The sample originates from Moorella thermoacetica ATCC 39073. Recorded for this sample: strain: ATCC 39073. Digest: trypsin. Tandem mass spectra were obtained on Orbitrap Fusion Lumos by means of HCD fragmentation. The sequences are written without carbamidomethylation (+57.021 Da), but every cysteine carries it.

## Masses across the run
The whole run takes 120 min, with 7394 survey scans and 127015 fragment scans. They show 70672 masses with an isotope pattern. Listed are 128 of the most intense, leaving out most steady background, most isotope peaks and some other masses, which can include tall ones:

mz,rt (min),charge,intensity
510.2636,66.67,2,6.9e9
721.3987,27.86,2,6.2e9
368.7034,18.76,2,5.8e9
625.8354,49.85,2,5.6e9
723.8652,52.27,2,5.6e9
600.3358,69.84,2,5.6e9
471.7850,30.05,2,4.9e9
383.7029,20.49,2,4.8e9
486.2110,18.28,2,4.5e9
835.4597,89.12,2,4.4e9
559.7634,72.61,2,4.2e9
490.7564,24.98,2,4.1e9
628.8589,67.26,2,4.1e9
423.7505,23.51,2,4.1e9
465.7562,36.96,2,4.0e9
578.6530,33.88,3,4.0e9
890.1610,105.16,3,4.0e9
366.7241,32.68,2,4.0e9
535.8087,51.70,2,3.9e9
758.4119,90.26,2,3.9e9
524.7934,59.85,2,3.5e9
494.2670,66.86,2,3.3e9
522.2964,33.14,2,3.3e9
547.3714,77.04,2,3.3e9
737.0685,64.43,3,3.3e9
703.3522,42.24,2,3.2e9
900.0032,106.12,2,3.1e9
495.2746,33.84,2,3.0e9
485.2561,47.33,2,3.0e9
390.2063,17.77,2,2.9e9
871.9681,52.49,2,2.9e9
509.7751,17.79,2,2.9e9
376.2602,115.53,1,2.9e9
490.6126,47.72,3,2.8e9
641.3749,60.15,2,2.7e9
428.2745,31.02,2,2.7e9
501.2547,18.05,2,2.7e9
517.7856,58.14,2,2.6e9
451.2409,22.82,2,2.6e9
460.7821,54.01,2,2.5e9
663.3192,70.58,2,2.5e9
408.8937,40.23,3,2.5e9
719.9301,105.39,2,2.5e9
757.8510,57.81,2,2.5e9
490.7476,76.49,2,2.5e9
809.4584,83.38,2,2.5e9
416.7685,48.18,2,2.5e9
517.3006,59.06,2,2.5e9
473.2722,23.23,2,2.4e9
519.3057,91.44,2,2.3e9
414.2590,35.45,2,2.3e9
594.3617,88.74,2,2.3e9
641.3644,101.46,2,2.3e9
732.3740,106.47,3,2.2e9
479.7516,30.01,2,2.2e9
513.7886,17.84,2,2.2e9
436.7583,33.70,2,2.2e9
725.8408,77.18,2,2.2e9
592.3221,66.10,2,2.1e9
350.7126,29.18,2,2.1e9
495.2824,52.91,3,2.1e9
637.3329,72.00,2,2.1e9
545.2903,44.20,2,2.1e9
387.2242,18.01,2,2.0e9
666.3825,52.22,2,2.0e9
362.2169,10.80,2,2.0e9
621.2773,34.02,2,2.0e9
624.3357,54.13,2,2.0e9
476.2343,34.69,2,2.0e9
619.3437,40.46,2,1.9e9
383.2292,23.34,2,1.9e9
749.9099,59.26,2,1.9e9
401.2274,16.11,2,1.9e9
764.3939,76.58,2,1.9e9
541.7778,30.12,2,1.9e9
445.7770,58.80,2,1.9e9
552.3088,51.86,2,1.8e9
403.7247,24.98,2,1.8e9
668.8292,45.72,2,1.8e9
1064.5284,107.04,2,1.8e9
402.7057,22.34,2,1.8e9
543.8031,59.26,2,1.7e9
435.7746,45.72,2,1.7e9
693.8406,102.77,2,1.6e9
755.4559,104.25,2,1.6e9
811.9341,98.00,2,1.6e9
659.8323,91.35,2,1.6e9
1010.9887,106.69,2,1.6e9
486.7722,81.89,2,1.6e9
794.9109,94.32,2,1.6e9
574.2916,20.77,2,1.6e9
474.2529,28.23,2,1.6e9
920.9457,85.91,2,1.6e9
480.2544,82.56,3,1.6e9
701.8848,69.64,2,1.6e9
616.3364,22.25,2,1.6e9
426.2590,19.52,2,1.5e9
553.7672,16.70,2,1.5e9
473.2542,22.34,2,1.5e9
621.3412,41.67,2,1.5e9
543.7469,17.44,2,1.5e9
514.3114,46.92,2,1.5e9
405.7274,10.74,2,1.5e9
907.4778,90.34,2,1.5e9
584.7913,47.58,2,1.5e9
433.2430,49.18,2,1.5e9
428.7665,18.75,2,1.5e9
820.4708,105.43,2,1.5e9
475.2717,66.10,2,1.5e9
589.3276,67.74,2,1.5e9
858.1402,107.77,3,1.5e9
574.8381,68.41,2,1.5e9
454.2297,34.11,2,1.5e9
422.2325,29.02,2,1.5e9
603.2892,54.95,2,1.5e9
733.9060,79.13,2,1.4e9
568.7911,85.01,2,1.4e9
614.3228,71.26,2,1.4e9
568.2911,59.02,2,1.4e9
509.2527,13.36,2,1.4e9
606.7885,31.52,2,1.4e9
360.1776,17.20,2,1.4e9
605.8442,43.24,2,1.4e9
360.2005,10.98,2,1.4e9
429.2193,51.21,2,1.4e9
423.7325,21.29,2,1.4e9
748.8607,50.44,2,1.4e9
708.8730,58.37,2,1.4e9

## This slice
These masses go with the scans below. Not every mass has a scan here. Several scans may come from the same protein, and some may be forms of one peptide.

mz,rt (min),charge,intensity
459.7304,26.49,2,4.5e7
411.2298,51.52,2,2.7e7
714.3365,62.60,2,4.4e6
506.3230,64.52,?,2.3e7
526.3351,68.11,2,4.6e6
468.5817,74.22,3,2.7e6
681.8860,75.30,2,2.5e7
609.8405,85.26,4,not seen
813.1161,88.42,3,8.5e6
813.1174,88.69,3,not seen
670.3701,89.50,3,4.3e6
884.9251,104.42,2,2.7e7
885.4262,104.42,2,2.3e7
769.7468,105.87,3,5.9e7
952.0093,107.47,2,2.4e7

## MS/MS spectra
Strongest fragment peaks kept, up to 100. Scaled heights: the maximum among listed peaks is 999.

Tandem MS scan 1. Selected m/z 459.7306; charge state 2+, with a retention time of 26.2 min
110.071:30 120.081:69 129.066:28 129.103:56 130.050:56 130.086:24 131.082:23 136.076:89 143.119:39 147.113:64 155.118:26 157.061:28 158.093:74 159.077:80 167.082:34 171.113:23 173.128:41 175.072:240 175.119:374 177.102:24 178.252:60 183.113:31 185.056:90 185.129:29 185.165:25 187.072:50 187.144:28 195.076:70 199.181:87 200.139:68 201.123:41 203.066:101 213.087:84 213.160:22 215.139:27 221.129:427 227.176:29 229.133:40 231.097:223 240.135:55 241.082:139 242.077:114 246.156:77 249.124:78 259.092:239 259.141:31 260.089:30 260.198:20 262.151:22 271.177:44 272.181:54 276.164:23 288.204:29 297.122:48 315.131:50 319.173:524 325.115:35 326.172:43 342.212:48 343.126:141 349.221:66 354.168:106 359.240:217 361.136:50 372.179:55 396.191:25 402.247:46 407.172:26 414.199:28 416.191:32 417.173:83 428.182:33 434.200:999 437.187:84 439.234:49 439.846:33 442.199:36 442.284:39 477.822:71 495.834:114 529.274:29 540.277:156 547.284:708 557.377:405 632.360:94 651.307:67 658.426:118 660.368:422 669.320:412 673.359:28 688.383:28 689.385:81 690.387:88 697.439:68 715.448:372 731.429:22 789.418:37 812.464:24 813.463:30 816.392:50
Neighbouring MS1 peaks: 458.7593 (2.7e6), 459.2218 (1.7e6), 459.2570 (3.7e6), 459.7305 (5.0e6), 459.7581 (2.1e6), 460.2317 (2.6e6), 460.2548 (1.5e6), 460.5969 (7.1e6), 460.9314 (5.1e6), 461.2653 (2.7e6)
Peptide matches:
1) EELLDGSR, high, 99%
From: Phosphoribosylformylglycinamidine cyclo-ligase (purM, Q2RGU7)
Identified fragments: {"158.093": "y1-NH3", "175.119": "y1", "231.097": "a2", "241.082": "b2-H2O", "259.092": "b2", "262.151": "y2", "319.173": "y3", "354.168": "b3-H2O", "372.179": "b3", "416.191": "y4-H2O", "417.173": "y4-NH3", "434.200": "y4", "529.274": "y5-H2O", "547.284": "y5", "660.368": "y6", "789.418": "y7"}
Likely co-fragmented peptide: DSGTVVLAR [z=2] - b2 203.066, y2 246.156, b3 260.089, y3 359.240, b4 361.136, y5 557.377, y6 658.426, y7 715.448

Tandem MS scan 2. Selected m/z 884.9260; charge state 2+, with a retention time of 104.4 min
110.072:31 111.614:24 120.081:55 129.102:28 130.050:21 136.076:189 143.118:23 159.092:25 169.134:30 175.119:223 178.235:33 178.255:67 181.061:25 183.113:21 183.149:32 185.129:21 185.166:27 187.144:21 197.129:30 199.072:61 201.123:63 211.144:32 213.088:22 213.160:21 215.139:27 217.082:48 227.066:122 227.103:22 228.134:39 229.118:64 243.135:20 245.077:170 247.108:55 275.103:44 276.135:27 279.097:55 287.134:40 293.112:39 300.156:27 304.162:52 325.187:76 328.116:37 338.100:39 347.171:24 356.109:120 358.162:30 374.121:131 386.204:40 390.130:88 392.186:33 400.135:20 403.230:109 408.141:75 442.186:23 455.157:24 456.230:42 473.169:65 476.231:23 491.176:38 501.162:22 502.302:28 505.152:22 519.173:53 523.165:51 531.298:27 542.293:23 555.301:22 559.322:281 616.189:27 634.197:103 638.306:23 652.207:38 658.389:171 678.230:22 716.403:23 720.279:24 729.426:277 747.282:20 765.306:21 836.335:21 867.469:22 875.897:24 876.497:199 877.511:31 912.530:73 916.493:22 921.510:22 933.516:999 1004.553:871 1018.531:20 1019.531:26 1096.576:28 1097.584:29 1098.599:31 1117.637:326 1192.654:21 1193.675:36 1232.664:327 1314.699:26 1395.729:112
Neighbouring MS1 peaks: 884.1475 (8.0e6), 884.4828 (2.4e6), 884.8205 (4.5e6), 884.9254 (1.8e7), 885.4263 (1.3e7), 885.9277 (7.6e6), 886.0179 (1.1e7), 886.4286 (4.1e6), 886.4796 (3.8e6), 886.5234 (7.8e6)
Peptide matches:
1) EDEYDLAGFAVGVVER, high, 99%
From: Phosphoribosylformylglycinamidine cyclo-ligase (purM, Q2RGU7)
Identified fragments: {"120.081": "imm F", "136.076": "imm Y", "175.119": "y1", "185.129": "internal LA", "201.123": "internal DL-CO", "217.082": "a2", "227.066": "b2-H2O", "228.134": "internal AVG", "229.118": "internal DL", "245.077": "b2", "275.103": "internal EY-H2O", "276.135": "internal AGF", "279.097": "internal YD", "287.134": "y2-NH3", "293.112": "internal EY", "300.156": "internal DLA", "304.162": "y2", "347.171": "internal AGFA", "356.109": "b3-H2O", "374.121": "b3", "386.204": "y3-NH3", "390.130": "internal DEY-H2O", "403.230": "y3", "408.141": "internal DEY", "502.302": "y4", "519.173": "b4-H2O", "523.165": "internal DEYD", "542.293": "y5-NH3", "559.322": "y5", "634.197": "b5-H2O", "652.207": "b5", "658.389": "y6", "729.426": "y7", "747.282": "b6-H2O", "836.335": "b7", "876.497": "y8", "916.493": "y9-NH3", "933.516": "y9", "1004.553": "y10", "1117.637": "y11", "1232.664": "y12", "1395.729": "y13"}

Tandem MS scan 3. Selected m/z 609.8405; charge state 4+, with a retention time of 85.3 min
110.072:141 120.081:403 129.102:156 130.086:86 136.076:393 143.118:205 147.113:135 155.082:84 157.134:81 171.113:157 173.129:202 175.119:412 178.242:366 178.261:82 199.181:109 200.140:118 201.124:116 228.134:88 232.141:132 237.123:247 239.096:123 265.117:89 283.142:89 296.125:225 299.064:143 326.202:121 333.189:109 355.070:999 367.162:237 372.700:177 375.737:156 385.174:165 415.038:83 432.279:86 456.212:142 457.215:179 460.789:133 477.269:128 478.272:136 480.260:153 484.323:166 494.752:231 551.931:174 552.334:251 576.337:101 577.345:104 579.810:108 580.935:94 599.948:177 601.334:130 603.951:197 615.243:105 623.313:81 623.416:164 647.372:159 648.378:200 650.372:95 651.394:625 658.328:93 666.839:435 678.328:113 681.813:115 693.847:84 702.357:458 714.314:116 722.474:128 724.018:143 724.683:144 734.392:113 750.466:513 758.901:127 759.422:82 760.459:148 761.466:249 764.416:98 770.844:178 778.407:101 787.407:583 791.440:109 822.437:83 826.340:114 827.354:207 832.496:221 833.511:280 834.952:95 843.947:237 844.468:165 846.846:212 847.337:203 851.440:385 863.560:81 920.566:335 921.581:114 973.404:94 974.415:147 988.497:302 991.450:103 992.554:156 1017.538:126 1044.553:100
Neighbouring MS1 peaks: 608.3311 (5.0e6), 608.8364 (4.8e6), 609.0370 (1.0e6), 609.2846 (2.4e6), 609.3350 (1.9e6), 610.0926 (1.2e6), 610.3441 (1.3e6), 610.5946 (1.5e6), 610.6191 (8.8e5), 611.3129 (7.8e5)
Peptide matches:
1) IRPGQVVLGLASSGLHSNGFSLAR, high, 99%
From: Phosphoribosylformylglycinamidine cyclo-ligase (purM, Q2RGU7)
Identified fragments: {"110.072": "imm H", "120.081": "imm F", "175.119": "y1", "283.142": "internal PGQ", "326.202": "b6 2+", "375.737": "b7 2+", "432.279": "b8 2+", "460.789": "b9 2+", "494.752": "y9 2+", "552.334": "b5", "579.810": "y11 2+", "623.313": "y12 2+", "650.372": "y6", "651.394": "b6", "658.328": "y13-NH3 2+", "666.839": "y13 2+", "693.847": "y14-NH3 2+", "702.357": "y14 2+", "722.474": "a7", "750.466": "b7", "758.901": "y15 2+", "764.416": "y7", "778.407": "y16-H2O 2+", "787.407": "y16 2+", "834.952": "y17-H2O 2+", "843.947": "y17 2+", "851.440": "y8", "863.560": "b8", "920.566": "b9", "988.497": "y9"}

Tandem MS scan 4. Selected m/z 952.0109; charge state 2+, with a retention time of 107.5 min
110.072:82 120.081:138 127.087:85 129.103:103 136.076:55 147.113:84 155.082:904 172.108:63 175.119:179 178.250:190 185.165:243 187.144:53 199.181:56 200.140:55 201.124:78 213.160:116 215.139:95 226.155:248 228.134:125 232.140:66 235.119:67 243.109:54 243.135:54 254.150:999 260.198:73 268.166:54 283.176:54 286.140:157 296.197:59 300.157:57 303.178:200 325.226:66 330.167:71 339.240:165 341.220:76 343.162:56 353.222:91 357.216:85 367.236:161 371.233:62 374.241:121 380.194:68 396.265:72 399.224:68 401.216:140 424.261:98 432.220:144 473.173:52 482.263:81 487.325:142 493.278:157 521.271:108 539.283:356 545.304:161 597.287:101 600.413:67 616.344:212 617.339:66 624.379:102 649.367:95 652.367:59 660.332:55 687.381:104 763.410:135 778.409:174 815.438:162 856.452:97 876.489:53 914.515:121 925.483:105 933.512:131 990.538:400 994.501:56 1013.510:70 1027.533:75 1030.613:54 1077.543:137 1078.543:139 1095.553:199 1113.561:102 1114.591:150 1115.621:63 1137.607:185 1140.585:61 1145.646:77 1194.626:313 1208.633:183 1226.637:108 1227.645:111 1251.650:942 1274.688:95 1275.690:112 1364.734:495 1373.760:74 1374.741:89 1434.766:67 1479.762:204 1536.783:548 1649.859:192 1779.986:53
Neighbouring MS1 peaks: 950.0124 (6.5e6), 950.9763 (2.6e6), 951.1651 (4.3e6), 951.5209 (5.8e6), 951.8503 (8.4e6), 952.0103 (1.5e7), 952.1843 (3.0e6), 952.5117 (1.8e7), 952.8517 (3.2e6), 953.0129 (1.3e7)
Peptide matches:
1) PGVLGDLGGFGGLFALEAGR, high, 99%
From: Phosphoribosylformylglycinamidine cyclo-ligase (purM, Q2RGU7)
Identified fragments: {"120.081": "imm F", "127.087": "a2", "155.082": "b2", "175.119": "y1", "185.165": "internal VL-CO", "213.160": "internal VL", "215.139": "internal LE-CO", "226.155": "a3", "228.134": "internal LGG", "232.140": "y2", "243.135": "internal LE", "254.150": "b3", "286.140": "internal LGD", "303.178": "y3", "339.240": "a4", "343.162": "internal GDLG", "367.236": "b4", "399.224": "internal LGDL", "424.261": "b5", "432.220": "y4", "521.271": "b6-H2O", "539.283": "b6", "545.304": "y5", "616.344": "y6", "652.367": "b7", "763.410": "y7", "876.489": "y8", "933.512": "y9", "990.538": "y10", "1137.607": "y11", "1194.626": "y12", "1251.650": "y13", "1364.734": "y14", "1479.762": "y15", "1536.783": "y16", "1649.859": "y17"}

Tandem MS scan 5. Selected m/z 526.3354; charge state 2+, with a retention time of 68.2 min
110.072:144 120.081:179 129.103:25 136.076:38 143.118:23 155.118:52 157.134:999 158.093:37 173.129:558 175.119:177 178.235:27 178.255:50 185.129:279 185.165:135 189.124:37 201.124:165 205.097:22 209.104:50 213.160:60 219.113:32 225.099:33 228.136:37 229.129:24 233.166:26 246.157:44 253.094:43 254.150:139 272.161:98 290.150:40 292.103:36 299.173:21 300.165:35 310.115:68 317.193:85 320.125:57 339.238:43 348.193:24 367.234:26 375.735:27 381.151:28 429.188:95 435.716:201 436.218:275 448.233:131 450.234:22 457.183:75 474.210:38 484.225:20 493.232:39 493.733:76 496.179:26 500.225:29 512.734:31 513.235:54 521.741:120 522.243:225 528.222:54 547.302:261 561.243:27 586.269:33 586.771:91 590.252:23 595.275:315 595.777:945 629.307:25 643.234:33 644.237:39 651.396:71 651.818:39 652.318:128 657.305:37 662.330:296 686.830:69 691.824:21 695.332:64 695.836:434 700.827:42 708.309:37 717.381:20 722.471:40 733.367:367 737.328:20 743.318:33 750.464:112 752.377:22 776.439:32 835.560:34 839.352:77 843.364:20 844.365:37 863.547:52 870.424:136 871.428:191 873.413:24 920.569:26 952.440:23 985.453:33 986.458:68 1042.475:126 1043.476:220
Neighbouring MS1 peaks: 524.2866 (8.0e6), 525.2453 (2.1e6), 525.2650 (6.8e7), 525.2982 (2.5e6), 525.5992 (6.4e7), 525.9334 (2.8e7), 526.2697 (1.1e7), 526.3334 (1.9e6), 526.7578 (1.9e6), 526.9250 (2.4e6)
Peptide matches: no confident match

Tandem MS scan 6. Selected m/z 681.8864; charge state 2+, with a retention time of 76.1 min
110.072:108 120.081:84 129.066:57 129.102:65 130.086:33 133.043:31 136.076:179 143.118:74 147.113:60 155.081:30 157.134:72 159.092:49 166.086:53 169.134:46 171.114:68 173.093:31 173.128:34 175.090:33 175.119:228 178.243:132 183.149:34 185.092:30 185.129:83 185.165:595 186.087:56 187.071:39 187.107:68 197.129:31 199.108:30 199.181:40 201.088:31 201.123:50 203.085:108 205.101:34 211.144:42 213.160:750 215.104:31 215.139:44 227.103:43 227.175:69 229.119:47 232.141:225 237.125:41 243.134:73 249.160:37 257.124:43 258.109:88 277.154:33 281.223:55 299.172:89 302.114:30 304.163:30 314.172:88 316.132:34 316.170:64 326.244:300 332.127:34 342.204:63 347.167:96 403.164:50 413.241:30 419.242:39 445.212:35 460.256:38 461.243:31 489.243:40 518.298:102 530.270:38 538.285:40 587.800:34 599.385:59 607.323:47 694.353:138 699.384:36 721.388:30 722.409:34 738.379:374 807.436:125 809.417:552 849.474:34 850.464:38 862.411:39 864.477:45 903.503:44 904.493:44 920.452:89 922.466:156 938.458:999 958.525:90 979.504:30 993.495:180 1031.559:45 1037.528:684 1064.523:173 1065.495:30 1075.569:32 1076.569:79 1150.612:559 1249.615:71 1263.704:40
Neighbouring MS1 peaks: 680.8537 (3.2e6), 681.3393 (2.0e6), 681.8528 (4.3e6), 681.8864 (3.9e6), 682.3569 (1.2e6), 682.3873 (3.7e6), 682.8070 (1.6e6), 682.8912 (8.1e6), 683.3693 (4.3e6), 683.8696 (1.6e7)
Peptide matches:
1) VLLVEAGYTLER, high, 99%
From: Phosphoribosylformylglycinamidine cyclo-ligase (purM, Q2RGU7)
Identified fragments: {"129.066": "internal AG", "136.076": "imm Y", "173.093": "internal EA-CO", "175.119": "y1", "185.165": "a2", "197.129": "internal TL-H2O", "199.181": "internal LL-CO", "201.088": "internal EA", "201.123": "internal VE-CO", "213.160": "b2", "215.139": "internal TL", "227.175": "internal LL", "229.119": "internal VE", "243.134": "internal LE", "258.109": "internal EAG", "304.163": "y2", "326.244": "b3", "342.204": "internal LVE", "413.241": "internal LVEA", "518.298": "y4", "738.379": "y6", "809.417": "y7", "920.452": "y8-H2O", "938.458": "y8", "1037.528": "y9", "1150.612": "y10", "1263.704": "y11"}

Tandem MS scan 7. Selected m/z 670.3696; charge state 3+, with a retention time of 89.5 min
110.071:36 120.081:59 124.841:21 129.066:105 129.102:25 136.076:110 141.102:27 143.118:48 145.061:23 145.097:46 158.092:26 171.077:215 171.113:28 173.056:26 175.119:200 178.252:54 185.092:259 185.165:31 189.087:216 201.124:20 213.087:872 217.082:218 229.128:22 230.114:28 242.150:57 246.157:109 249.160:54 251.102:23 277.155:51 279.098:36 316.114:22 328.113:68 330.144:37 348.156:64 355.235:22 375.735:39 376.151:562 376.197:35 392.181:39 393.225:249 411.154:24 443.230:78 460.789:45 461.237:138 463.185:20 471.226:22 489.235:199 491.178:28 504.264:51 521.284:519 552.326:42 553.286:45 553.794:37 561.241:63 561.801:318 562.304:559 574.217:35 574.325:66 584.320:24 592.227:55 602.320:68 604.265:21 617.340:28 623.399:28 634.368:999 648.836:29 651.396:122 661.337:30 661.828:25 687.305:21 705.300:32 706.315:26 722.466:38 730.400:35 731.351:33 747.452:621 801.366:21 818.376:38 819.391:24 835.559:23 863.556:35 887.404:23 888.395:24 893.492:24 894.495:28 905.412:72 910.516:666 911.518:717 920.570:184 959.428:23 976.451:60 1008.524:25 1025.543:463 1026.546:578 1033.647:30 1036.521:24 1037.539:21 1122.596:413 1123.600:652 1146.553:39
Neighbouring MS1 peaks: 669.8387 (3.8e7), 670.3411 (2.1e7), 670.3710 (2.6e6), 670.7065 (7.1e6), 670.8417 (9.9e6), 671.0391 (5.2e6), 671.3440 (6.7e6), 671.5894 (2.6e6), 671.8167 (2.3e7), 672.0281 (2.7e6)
Against scan 3, this peptide measures about 427.25 Da lighter. The peaks in common include that scan's b5, b6, b7 2+, b8, b9 and b9 2+. Shifted by that mass: that scan's y9 to 561.241 (y5 here).
Peptide matches:
1) IRPGQVVLGLASSGLHSNGF, high, 99%
From: Phosphoribosylformylglycinamidine cyclo-ligase (purM, Q2RGU7)
Identified fragments: {"110.071": "imm H", "120.081": "imm F", "175.119": "b3-H2O 2+", "375.735": "b7 2+", "460.789": "b9 2+", "552.326": "b5", "561.241": "y5", "623.399": "a6", "634.368": "b6-NH3", "651.396": "b6", "731.351": "y7", "818.376": "y8", "863.556": "b8", "887.404": "y9-H2O", "888.395": "y9-NH3", "905.412": "y9", "920.570": "b9", "959.428": "y10-NH3", "976.451": "y10", "1033.647": "b10", "1146.553": "y12"}

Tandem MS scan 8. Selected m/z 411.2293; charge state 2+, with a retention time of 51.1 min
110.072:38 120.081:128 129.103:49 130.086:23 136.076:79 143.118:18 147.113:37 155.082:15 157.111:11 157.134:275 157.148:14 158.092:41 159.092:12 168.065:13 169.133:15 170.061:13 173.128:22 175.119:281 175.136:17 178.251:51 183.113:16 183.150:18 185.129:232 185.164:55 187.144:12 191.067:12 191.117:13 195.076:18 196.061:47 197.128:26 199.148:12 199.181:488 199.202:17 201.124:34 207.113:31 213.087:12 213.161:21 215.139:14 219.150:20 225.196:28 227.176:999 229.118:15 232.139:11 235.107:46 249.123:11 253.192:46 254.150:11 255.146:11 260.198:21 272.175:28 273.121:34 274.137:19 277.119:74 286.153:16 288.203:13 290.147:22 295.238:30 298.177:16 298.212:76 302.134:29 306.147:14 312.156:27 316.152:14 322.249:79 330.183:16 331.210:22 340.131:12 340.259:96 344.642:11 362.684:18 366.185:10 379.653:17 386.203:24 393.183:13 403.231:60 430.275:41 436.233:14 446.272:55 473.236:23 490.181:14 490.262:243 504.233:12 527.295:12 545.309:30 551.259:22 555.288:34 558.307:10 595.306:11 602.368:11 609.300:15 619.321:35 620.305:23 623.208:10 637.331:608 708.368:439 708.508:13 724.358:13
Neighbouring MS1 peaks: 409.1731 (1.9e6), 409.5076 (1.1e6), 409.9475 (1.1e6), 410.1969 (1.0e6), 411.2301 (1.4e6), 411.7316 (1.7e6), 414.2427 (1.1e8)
Peptide matches:
1) IAFSLDR, high, 98%
From: Phosphoribosylformylglycinamidine cyclo-ligase (purM, Q2RGU7)
Identified fragments: {"120.081": "imm F", "157.134": "a2", "158.092": "y1-NH3", "173.128": "internal SL-CO", "175.119": "y1", "183.113": "internal SL-H2O", "185.129": "b2", "201.124": "internal SL", "207.113": "internal FS-CO", "229.118": "internal LD", "235.107": "internal FS", "273.121": "y2-NH3", "290.147": "y2", "306.147": "internal AFS", "316.152": "internal SLD", "386.203": "y3-NH3", "403.231": "y3", "473.236": "y4-NH3", "490.262": "y4", "619.321": "y5-H2O", "620.305": "y5-NH3", "637.331": "y5", "708.368": "y6"}

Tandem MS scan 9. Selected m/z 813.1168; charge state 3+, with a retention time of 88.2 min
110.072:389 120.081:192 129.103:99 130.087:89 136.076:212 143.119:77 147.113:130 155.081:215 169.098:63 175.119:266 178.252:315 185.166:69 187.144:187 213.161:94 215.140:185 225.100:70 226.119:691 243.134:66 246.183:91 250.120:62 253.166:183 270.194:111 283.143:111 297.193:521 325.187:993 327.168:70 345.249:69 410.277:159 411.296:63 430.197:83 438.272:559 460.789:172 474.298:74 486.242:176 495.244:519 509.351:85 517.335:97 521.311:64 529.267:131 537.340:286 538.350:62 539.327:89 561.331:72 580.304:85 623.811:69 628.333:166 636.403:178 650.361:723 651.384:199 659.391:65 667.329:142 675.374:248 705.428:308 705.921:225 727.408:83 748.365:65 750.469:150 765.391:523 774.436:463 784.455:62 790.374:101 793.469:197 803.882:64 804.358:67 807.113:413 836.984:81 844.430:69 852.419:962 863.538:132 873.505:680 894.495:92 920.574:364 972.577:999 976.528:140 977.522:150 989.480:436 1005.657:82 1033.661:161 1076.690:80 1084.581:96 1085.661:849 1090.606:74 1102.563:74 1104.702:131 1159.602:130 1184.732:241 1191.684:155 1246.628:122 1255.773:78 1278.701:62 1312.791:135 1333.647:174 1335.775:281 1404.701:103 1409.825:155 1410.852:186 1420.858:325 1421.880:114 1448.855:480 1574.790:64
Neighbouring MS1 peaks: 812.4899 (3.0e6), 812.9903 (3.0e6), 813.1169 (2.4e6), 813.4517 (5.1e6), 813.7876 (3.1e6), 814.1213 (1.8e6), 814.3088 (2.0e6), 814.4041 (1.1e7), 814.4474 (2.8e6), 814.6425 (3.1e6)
Relative to scan 3, the neutral mass is about 1.00 Da heavier. Shared peaks include that scan's b6, b7, b9, b9 2+, y1 and y6. Shifted by that mass, divided by the ion's charge: that scan's y8 to 852.419, y9 to 989.480, y9 2+ to 495.244, y11 2+ to 580.304, y12 2+ to 623.811.
Peptide matches:
1) IRPGQVVLGLASSGLHSN[+0.9840]GFSLAR, high, 99%
From: Phosphoribosylformylglycinamidine cyclo-ligase (purM, Q2RGU7)
Identified fragments: {"110.072": "imm H", "120.081": "imm F", "155.081": "internal PG", "175.119": "y1", "185.166": "internal VL-CO", "213.161": "internal VL", "225.100": "internal HS", "253.166": "b2-NH3", "270.194": "b2", "283.143": "internal PGQ", "460.789": "b9 2+", "486.242": "y9-H2O 2+", "495.244": "y9 2+", "517.335": "b10 2+", "580.304": "y11 2+", "623.811": "y12 2+", "650.361": "y6", "651.384": "b6", "659.391": "b14-H2O 2+", "667.329": "y13 2+", "748.365": "y7-NH3", "750.469": "b7", "765.391": "y7", "784.455": "b16-H2O 2+", "793.469": "b16 2+", "807.113": "prec-H2O 3+", "836.984": "b17 2+", "844.430": "y17 2+", "852.419": "y8", "863.538": "b8", "894.495": "b18 2+", "920.574": "b9", "989.480": "y9", "1005.657": "a10", "1033.661": "b10", "1076.690": "a11", "1084.581": "y22 2+", "1102.563": "y10", "1104.702": "b11", "1159.602": "y11", "1246.628": "y12", "1333.647": "y13", "1335.775": "b14", "1404.701": "y14", "1448.855": "b15", "1574.790": "y16"}

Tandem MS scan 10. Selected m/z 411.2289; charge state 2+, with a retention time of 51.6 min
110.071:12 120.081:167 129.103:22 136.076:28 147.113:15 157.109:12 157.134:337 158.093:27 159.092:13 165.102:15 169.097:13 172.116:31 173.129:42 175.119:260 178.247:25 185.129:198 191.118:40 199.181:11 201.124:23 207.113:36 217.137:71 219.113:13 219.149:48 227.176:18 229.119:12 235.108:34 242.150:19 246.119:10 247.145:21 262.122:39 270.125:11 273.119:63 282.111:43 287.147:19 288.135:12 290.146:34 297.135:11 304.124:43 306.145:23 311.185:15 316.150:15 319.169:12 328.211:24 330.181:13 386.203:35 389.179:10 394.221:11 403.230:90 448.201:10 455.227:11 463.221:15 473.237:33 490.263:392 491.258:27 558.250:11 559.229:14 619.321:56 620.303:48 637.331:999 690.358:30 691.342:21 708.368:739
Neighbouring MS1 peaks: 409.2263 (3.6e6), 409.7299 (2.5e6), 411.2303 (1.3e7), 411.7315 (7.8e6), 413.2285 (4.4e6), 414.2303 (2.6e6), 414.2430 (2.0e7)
Same precursor as scan 8 and at about the same time. The peaks in common include scan 8's b2, y1, y2, y3, y4, y5 and y6.
Peptide matches:
1) IAFSLDR, high, 98%
From: Phosphoribosylformylglycinamidine cyclo-ligase (purM, Q2RGU7)
Identified fragments: {"120.081": "imm F", "157.109": "y1-H2O", "157.134": "a2", "158.093": "y1-NH3", "173.129": "internal SL-CO", "175.119": "y1", "185.129": "b2", "191.118": "internal AF-CO", "201.124": "internal SL", "207.113": "internal FS-CO", "219.113": "internal AF", "229.119": "internal LD", "235.108": "internal FS", "273.119": "y2-NH3", "288.135": "internal AFS-H2O", "290.146": "y2", "306.145": "internal AFS", "316.150": "internal SLD", "319.169": "y5 2+", "386.203": "y3-NH3", "403.230": "y3", "463.221": "internal FSLD", "473.237": "y4-NH3", "490.263": "y4", "619.321": "y5-H2O", "620.303": "y5-NH3", "637.331": "y5", "690.358": "y6-H2O", "691.342": "y6-NH3", "708.368": "y6"}

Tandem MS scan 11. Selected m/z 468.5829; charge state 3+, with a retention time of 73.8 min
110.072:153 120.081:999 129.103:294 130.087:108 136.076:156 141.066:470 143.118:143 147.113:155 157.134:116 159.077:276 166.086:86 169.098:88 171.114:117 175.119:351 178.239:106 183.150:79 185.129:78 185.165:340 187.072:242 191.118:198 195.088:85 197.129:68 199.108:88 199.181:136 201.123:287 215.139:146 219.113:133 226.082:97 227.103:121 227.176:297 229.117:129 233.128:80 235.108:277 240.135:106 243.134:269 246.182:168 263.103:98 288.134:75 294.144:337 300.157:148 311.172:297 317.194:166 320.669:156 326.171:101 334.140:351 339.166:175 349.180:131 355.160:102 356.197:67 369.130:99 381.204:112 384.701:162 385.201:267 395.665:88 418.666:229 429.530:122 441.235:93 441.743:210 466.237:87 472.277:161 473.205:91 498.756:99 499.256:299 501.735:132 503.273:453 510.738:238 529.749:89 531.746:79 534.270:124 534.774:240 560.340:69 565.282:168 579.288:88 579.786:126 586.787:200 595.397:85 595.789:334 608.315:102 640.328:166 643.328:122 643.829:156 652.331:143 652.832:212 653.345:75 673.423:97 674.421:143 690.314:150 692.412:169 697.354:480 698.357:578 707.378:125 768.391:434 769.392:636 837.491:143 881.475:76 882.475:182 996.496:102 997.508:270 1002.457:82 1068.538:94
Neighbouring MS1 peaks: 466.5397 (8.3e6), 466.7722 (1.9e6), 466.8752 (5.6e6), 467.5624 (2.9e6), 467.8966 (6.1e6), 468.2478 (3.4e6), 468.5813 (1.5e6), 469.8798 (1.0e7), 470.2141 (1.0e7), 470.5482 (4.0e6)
Peptide matches:
1) DIAAGNRAVELM[+15.9949]K, high, 98%
From: Phosphoribosylformylglycinamidine cyclo-ligase (purM, Q2RGU7)
Identified fragments: {"129.103": "y1-H2O", "130.087": "y1-NH3", "147.113": "y1", "201.123": "a2", "229.117": "b2", "294.144": "y2", "300.157": "b3", "385.201": "b8 2+", "472.277": "y4-CH4SO", "499.256": "b10 2+", "698.357": "b7", "769.392": "b8", "997.508": "b10"}

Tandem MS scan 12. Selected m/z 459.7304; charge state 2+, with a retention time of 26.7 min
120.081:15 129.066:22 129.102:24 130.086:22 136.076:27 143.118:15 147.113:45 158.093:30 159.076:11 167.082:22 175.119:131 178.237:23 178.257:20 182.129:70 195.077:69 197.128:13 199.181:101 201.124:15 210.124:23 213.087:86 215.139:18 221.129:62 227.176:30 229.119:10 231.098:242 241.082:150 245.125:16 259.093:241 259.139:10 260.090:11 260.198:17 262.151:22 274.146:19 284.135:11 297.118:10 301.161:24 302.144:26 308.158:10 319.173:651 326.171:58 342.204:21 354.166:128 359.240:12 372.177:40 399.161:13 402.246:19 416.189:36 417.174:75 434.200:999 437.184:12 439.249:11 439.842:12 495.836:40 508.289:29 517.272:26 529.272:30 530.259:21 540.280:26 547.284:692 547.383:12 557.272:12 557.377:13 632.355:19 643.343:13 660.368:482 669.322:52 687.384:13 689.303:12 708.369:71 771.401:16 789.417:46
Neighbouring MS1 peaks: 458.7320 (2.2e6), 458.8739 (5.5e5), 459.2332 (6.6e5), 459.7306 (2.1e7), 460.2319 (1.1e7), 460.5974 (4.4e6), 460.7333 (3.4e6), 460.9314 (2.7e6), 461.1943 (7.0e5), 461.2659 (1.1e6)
Same precursor as scan 1 and at about the same time. Shared peaks include scan 1's b3, y1, y2, y3, y4, y5, y6 and y7.
Peptide matches:
1) EELLDGSR, high, 99%
From: Phosphoribosylformylglycinamidine cyclo-ligase (purM, Q2RGU7)
Identified fragments: {"158.093": "y1-NH3", "175.119": "y1", "199.181": "internal LL-CO", "201.124": "internal LD-CO", "227.176": "internal LL", "229.119": "internal LD", "231.098": "a2", "241.082": "b2-H2O", "245.125": "y2-NH3", "259.093": "b2", "260.090": "internal DGS", "262.151": "y2", "274.146": "y5 2+", "301.161": "y3-H2O", "302.144": "y3-NH3", "319.173": "y3", "342.204": "internal LLD", "354.166": "b3-H2O", "372.177": "b3", "416.189": "y4-H2O", "417.174": "y4-NH3", "434.200": "y4", "529.272": "y5-H2O", "530.259": "y5-NH3", "547.284": "y5", "643.343": "y6-NH3", "660.368": "y6", "771.401": "y7-H2O", "789.417": "y7"}

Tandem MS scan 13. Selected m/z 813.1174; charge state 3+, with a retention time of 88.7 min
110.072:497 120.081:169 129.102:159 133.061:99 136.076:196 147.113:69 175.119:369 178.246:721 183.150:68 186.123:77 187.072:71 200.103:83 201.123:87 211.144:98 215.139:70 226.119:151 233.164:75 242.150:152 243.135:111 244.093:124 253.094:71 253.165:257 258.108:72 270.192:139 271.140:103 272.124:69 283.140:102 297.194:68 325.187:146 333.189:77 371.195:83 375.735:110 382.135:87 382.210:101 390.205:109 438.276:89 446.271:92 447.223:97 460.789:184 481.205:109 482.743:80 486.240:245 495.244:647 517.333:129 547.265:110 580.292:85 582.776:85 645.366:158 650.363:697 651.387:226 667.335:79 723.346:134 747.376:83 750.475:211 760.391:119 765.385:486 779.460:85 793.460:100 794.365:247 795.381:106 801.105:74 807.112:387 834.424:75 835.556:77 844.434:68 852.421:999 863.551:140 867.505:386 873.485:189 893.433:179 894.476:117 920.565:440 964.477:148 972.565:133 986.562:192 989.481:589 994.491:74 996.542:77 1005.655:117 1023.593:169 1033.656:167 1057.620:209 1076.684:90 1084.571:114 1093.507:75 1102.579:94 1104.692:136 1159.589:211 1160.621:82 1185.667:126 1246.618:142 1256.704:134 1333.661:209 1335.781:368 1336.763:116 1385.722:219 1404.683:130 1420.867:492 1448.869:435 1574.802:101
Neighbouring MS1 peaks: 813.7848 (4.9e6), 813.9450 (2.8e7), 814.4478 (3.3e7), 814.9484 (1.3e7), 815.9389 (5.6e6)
The same precursor as scan 9. Recurring here: scan 9's y11 2+, y12, y13, y13 2+, y14, y16, y17 2+ and y22 2+.
Peptide matches:
1) IRPGQVVLGLASSGLHSN[+0.9840]GFSLAR, high, 99%
From: Phosphoribosylformylglycinamidine cyclo-ligase (purM, Q2RGU7)
Identified fragments: {"110.072": "imm H", "120.081": "imm F", "175.119": "y1", "201.123": "internal SL", "242.150": "internal GLA", "253.165": "b2-NH3", "270.192": "b2", "283.140": "internal PGQ", "375.735": "b7 2+", "382.210": "internal PGQV", "446.271": "y4", "460.789": "b9 2+", "486.240": "y9-H2O 2+", "495.244": "y9 2+", "517.333": "b10 2+", "580.292": "y11 2+", "650.363": "y6", "651.387": "b6", "667.335": "y13 2+", "747.376": "y7-H2O", "750.475": "b7", "765.385": "y7", "793.460": "b16 2+", "807.112": "prec-H2O 3+", "834.424": "y8-H2O", "835.556": "a8", "844.434": "y17 2+", "852.421": "y8", "863.551": "b8", "894.476": "b18 2+", "920.565": "b9", "989.481": "y9", "996.542": "b20 2+", "1005.655": "a10", "1033.656": "b10", "1084.571": "y22 2+", "1102.579": "y10", "1104.692": "b11", "1159.589": "y11", "1246.618": "y12", "1333.661": "y13", "1335.781": "b14", "1404.683": "y14", "1420.867": "a15", "1448.869": "b15", "1574.802": "y16"}

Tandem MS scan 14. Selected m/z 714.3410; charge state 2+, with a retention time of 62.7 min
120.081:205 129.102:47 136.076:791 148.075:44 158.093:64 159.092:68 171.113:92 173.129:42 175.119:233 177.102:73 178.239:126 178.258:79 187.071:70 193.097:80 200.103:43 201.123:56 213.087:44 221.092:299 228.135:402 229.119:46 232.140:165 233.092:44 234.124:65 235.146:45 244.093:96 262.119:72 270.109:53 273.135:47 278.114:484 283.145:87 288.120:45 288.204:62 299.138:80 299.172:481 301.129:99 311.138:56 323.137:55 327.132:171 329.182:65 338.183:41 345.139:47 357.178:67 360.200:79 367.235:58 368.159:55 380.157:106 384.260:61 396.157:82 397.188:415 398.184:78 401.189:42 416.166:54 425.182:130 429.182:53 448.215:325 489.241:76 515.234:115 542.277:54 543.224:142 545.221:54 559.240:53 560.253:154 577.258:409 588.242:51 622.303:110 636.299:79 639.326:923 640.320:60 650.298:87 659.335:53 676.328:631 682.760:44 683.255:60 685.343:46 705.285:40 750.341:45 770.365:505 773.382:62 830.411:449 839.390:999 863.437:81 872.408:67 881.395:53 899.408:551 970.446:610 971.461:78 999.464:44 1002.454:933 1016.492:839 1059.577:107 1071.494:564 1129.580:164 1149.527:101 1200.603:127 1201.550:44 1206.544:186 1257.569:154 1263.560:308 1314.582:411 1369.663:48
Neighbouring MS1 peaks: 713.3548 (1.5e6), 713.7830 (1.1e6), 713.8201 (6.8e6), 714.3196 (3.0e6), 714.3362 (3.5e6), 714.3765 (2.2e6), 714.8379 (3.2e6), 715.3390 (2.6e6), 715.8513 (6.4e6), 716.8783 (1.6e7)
Peptide matches:
1) IGGETAEMPGFYR, fairly high, 90%
From: Phosphoribosylformylglycinamidine cyclo-ligase (purM, Q2RGU7)
Identified fragments: {"120.081": "imm F", "136.076": "imm Y", "158.093": "y1-NH3", "171.113": "b2", "175.119": "y1", "228.135": "b3", "244.093": "internal GGE", "270.109": "internal GET-H2O", "288.120": "internal GET", "329.182": "a4", "338.183": "y2", "345.139": "internal GGET", "357.178": "b4", "368.159": "internal GFY", "429.182": "internal AEMP", "542.277": "y4", "622.303": "y5-NH3", "639.326": "y5", "770.365": "y6", "881.395": "y7-H2O", "899.408": "y7", "970.446": "y8", "1071.494": "y9", "1257.569": "y11", "1314.582": "y12"}

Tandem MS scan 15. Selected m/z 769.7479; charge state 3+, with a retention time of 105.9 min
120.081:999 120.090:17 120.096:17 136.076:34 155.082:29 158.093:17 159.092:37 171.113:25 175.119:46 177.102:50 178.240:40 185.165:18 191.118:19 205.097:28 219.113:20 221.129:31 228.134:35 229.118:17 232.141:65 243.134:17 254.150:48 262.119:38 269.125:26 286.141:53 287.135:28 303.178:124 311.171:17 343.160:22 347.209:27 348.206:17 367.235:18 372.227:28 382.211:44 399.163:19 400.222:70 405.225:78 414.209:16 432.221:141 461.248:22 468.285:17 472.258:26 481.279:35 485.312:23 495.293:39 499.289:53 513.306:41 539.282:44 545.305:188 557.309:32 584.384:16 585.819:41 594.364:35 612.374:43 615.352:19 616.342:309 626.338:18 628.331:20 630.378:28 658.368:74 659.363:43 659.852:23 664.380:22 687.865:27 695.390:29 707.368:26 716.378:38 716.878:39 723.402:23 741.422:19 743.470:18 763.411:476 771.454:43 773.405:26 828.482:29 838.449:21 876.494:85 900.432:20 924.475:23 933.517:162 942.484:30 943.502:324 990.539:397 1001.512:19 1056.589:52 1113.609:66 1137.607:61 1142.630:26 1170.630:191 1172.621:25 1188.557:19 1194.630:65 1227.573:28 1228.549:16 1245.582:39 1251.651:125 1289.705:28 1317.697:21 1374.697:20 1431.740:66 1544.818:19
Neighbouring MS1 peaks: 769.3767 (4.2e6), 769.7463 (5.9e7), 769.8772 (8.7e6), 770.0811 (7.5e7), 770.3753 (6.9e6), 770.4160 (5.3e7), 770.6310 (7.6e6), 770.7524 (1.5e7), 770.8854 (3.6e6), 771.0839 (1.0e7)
Against scan 4, this peptide measures about 404.21 Da heavier. Shared peaks include scan 4's y6, y7, y8, y9, y10, y11, y12 and y13. Shifted by that mass: that scan's b3 to 658.368 (b6 here), b4 to 771.454 (b7 here), b5 to 828.482 (b8 here), b6 to 943.502 (b9 here), b7 to 1056.589 (b10 here).
Peptide matches:
1) TFRPGVLGDLGGFGGLFALEAGR, high, 99%
From: Phosphoribosylformylglycinamidine cyclo-ligase (purM, Q2RGU7)
Identified fragments: {"120.081": "imm F", "155.082": "internal PG", "158.093": "y1-NH3", "171.113": "internal LG", "175.119": "y1", "177.102": "internal GF-CO", "191.118": "internal FA-CO", "205.097": "internal GF", "219.113": "internal FA", "221.129": "a2", "228.134": "internal LGG", "229.118": "internal DL", "232.141": "y2", "243.134": "internal LE", "254.150": "internal PGV", "262.119": "internal GGF", "286.141": "internal LGD", "303.178": "y3", "343.160": "internal GDLG", "367.235": "internal PGVL", "382.211": "y7 2+", "405.225": "b3", "414.209": "y4-H2O", "432.221": "y4", "472.258": "b9 2+", "539.282": "internal PGVLGD", "545.305": "y5", "557.309": "b11 2+", "585.819": "b12 2+", "616.342": "y6", "630.378": "a6", "658.368": "b6", "687.865": "b14 2+", "707.368": "b15-H2O 2+", "716.378": "b15 2+", "716.878": "b15 2+ iso1", "763.411": "y7", "771.454": "b7", "828.482": "b8", "876.494": "y8", "933.517": "y9", "943.502": "b9", "990.539": "y10", "1056.589": "b10", "1113.609": "b11", "1137.607": "y11", "1142.630": "a12", "1170.630": "b12", "1194.630": "y12", "1251.651": "y13", "1289.705": "a13", "1317.697": "b13", "1431.740": "b15", "1544.818": "b16"}

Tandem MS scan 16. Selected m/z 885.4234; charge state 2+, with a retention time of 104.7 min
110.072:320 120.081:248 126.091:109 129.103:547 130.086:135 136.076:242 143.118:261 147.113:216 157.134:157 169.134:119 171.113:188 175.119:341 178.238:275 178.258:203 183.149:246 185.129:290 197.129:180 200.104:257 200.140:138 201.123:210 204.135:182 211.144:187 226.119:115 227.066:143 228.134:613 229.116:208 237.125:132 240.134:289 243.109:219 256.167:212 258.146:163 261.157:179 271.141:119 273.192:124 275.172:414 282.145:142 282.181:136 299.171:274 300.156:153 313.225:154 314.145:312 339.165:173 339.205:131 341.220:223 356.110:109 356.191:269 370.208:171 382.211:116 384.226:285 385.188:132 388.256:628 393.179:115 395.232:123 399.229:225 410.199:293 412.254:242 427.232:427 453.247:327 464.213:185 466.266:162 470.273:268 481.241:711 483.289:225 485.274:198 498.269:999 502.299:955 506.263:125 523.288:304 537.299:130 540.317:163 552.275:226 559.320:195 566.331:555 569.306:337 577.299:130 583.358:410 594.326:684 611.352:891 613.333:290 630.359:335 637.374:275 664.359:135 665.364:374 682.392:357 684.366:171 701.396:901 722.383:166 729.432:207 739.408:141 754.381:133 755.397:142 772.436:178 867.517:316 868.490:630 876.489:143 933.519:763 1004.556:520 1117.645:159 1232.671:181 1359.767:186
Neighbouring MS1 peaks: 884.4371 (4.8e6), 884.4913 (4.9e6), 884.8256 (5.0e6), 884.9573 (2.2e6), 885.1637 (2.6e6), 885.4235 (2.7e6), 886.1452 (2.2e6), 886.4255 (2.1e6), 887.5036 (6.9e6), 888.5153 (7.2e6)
Peptide matches:
1) EDEYDLAGFAVGVVER at M+1, high, 98%
From: Phosphoribosylformylglycinamidine cyclo-ligase (purM, Q2RGU7)
Identified fragments: {"120.081": "imm F", "136.076": "imm Y", "175.119": "y1", "227.066": "b2-H2O", "356.110": "b3-H2O", "485.274": "y4-NH3", "502.299": "y4", "559.320": "y5", "729.432": "y7", "754.381": "y14-NH3 2+", "876.489": "y8", "933.519": "y9", "1004.556": "y10", "1117.645": "y11", "1232.671": "y12"}

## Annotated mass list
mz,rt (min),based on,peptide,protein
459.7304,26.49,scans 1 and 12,EELLDGSR,purM
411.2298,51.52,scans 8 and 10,IAFSLDR,purM
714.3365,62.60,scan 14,IGGETAEMPGFYR,purM
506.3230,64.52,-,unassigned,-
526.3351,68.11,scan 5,unassigned,-
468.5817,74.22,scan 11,DIAAGNRAVELM[+15.9949]K,purM
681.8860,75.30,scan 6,VLLVEAGYTLER,purM
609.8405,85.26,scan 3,IRPGQVVLGLASSGLHSNGFSLAR,purM
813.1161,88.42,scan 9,IRPGQVVLGLASSGLHSN[+0.9840]GFSLAR,purM
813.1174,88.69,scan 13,IRPGQVVLGLASSGLHSN[+0.9840]GFSLAR,purM
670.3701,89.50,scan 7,IRPGQVVLGLASSGLHSNGF,purM
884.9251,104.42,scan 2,EDEYDLAGFAVGVVER,purM
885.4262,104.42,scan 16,EDEYDLAGFAVGVVER at M+1,purM
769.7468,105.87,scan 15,TFRPGVLGDLGGFGGLFALEAGR,purM
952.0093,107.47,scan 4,PGVLGDLGGFGGLFALEAGR,purM

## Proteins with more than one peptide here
- Scans 1, 2, 3, 4, 6, 7, 8, 9, 10, 11, 12, 13, 14, 15 and 16: 10 peptides of Phosphoribosylformylglycinamidine cyclo-ligase (purM, Q2RGU7). These scans cover residues 15-27, 33-55, 74-80, 139-199 and 201-212 of its 350 residues.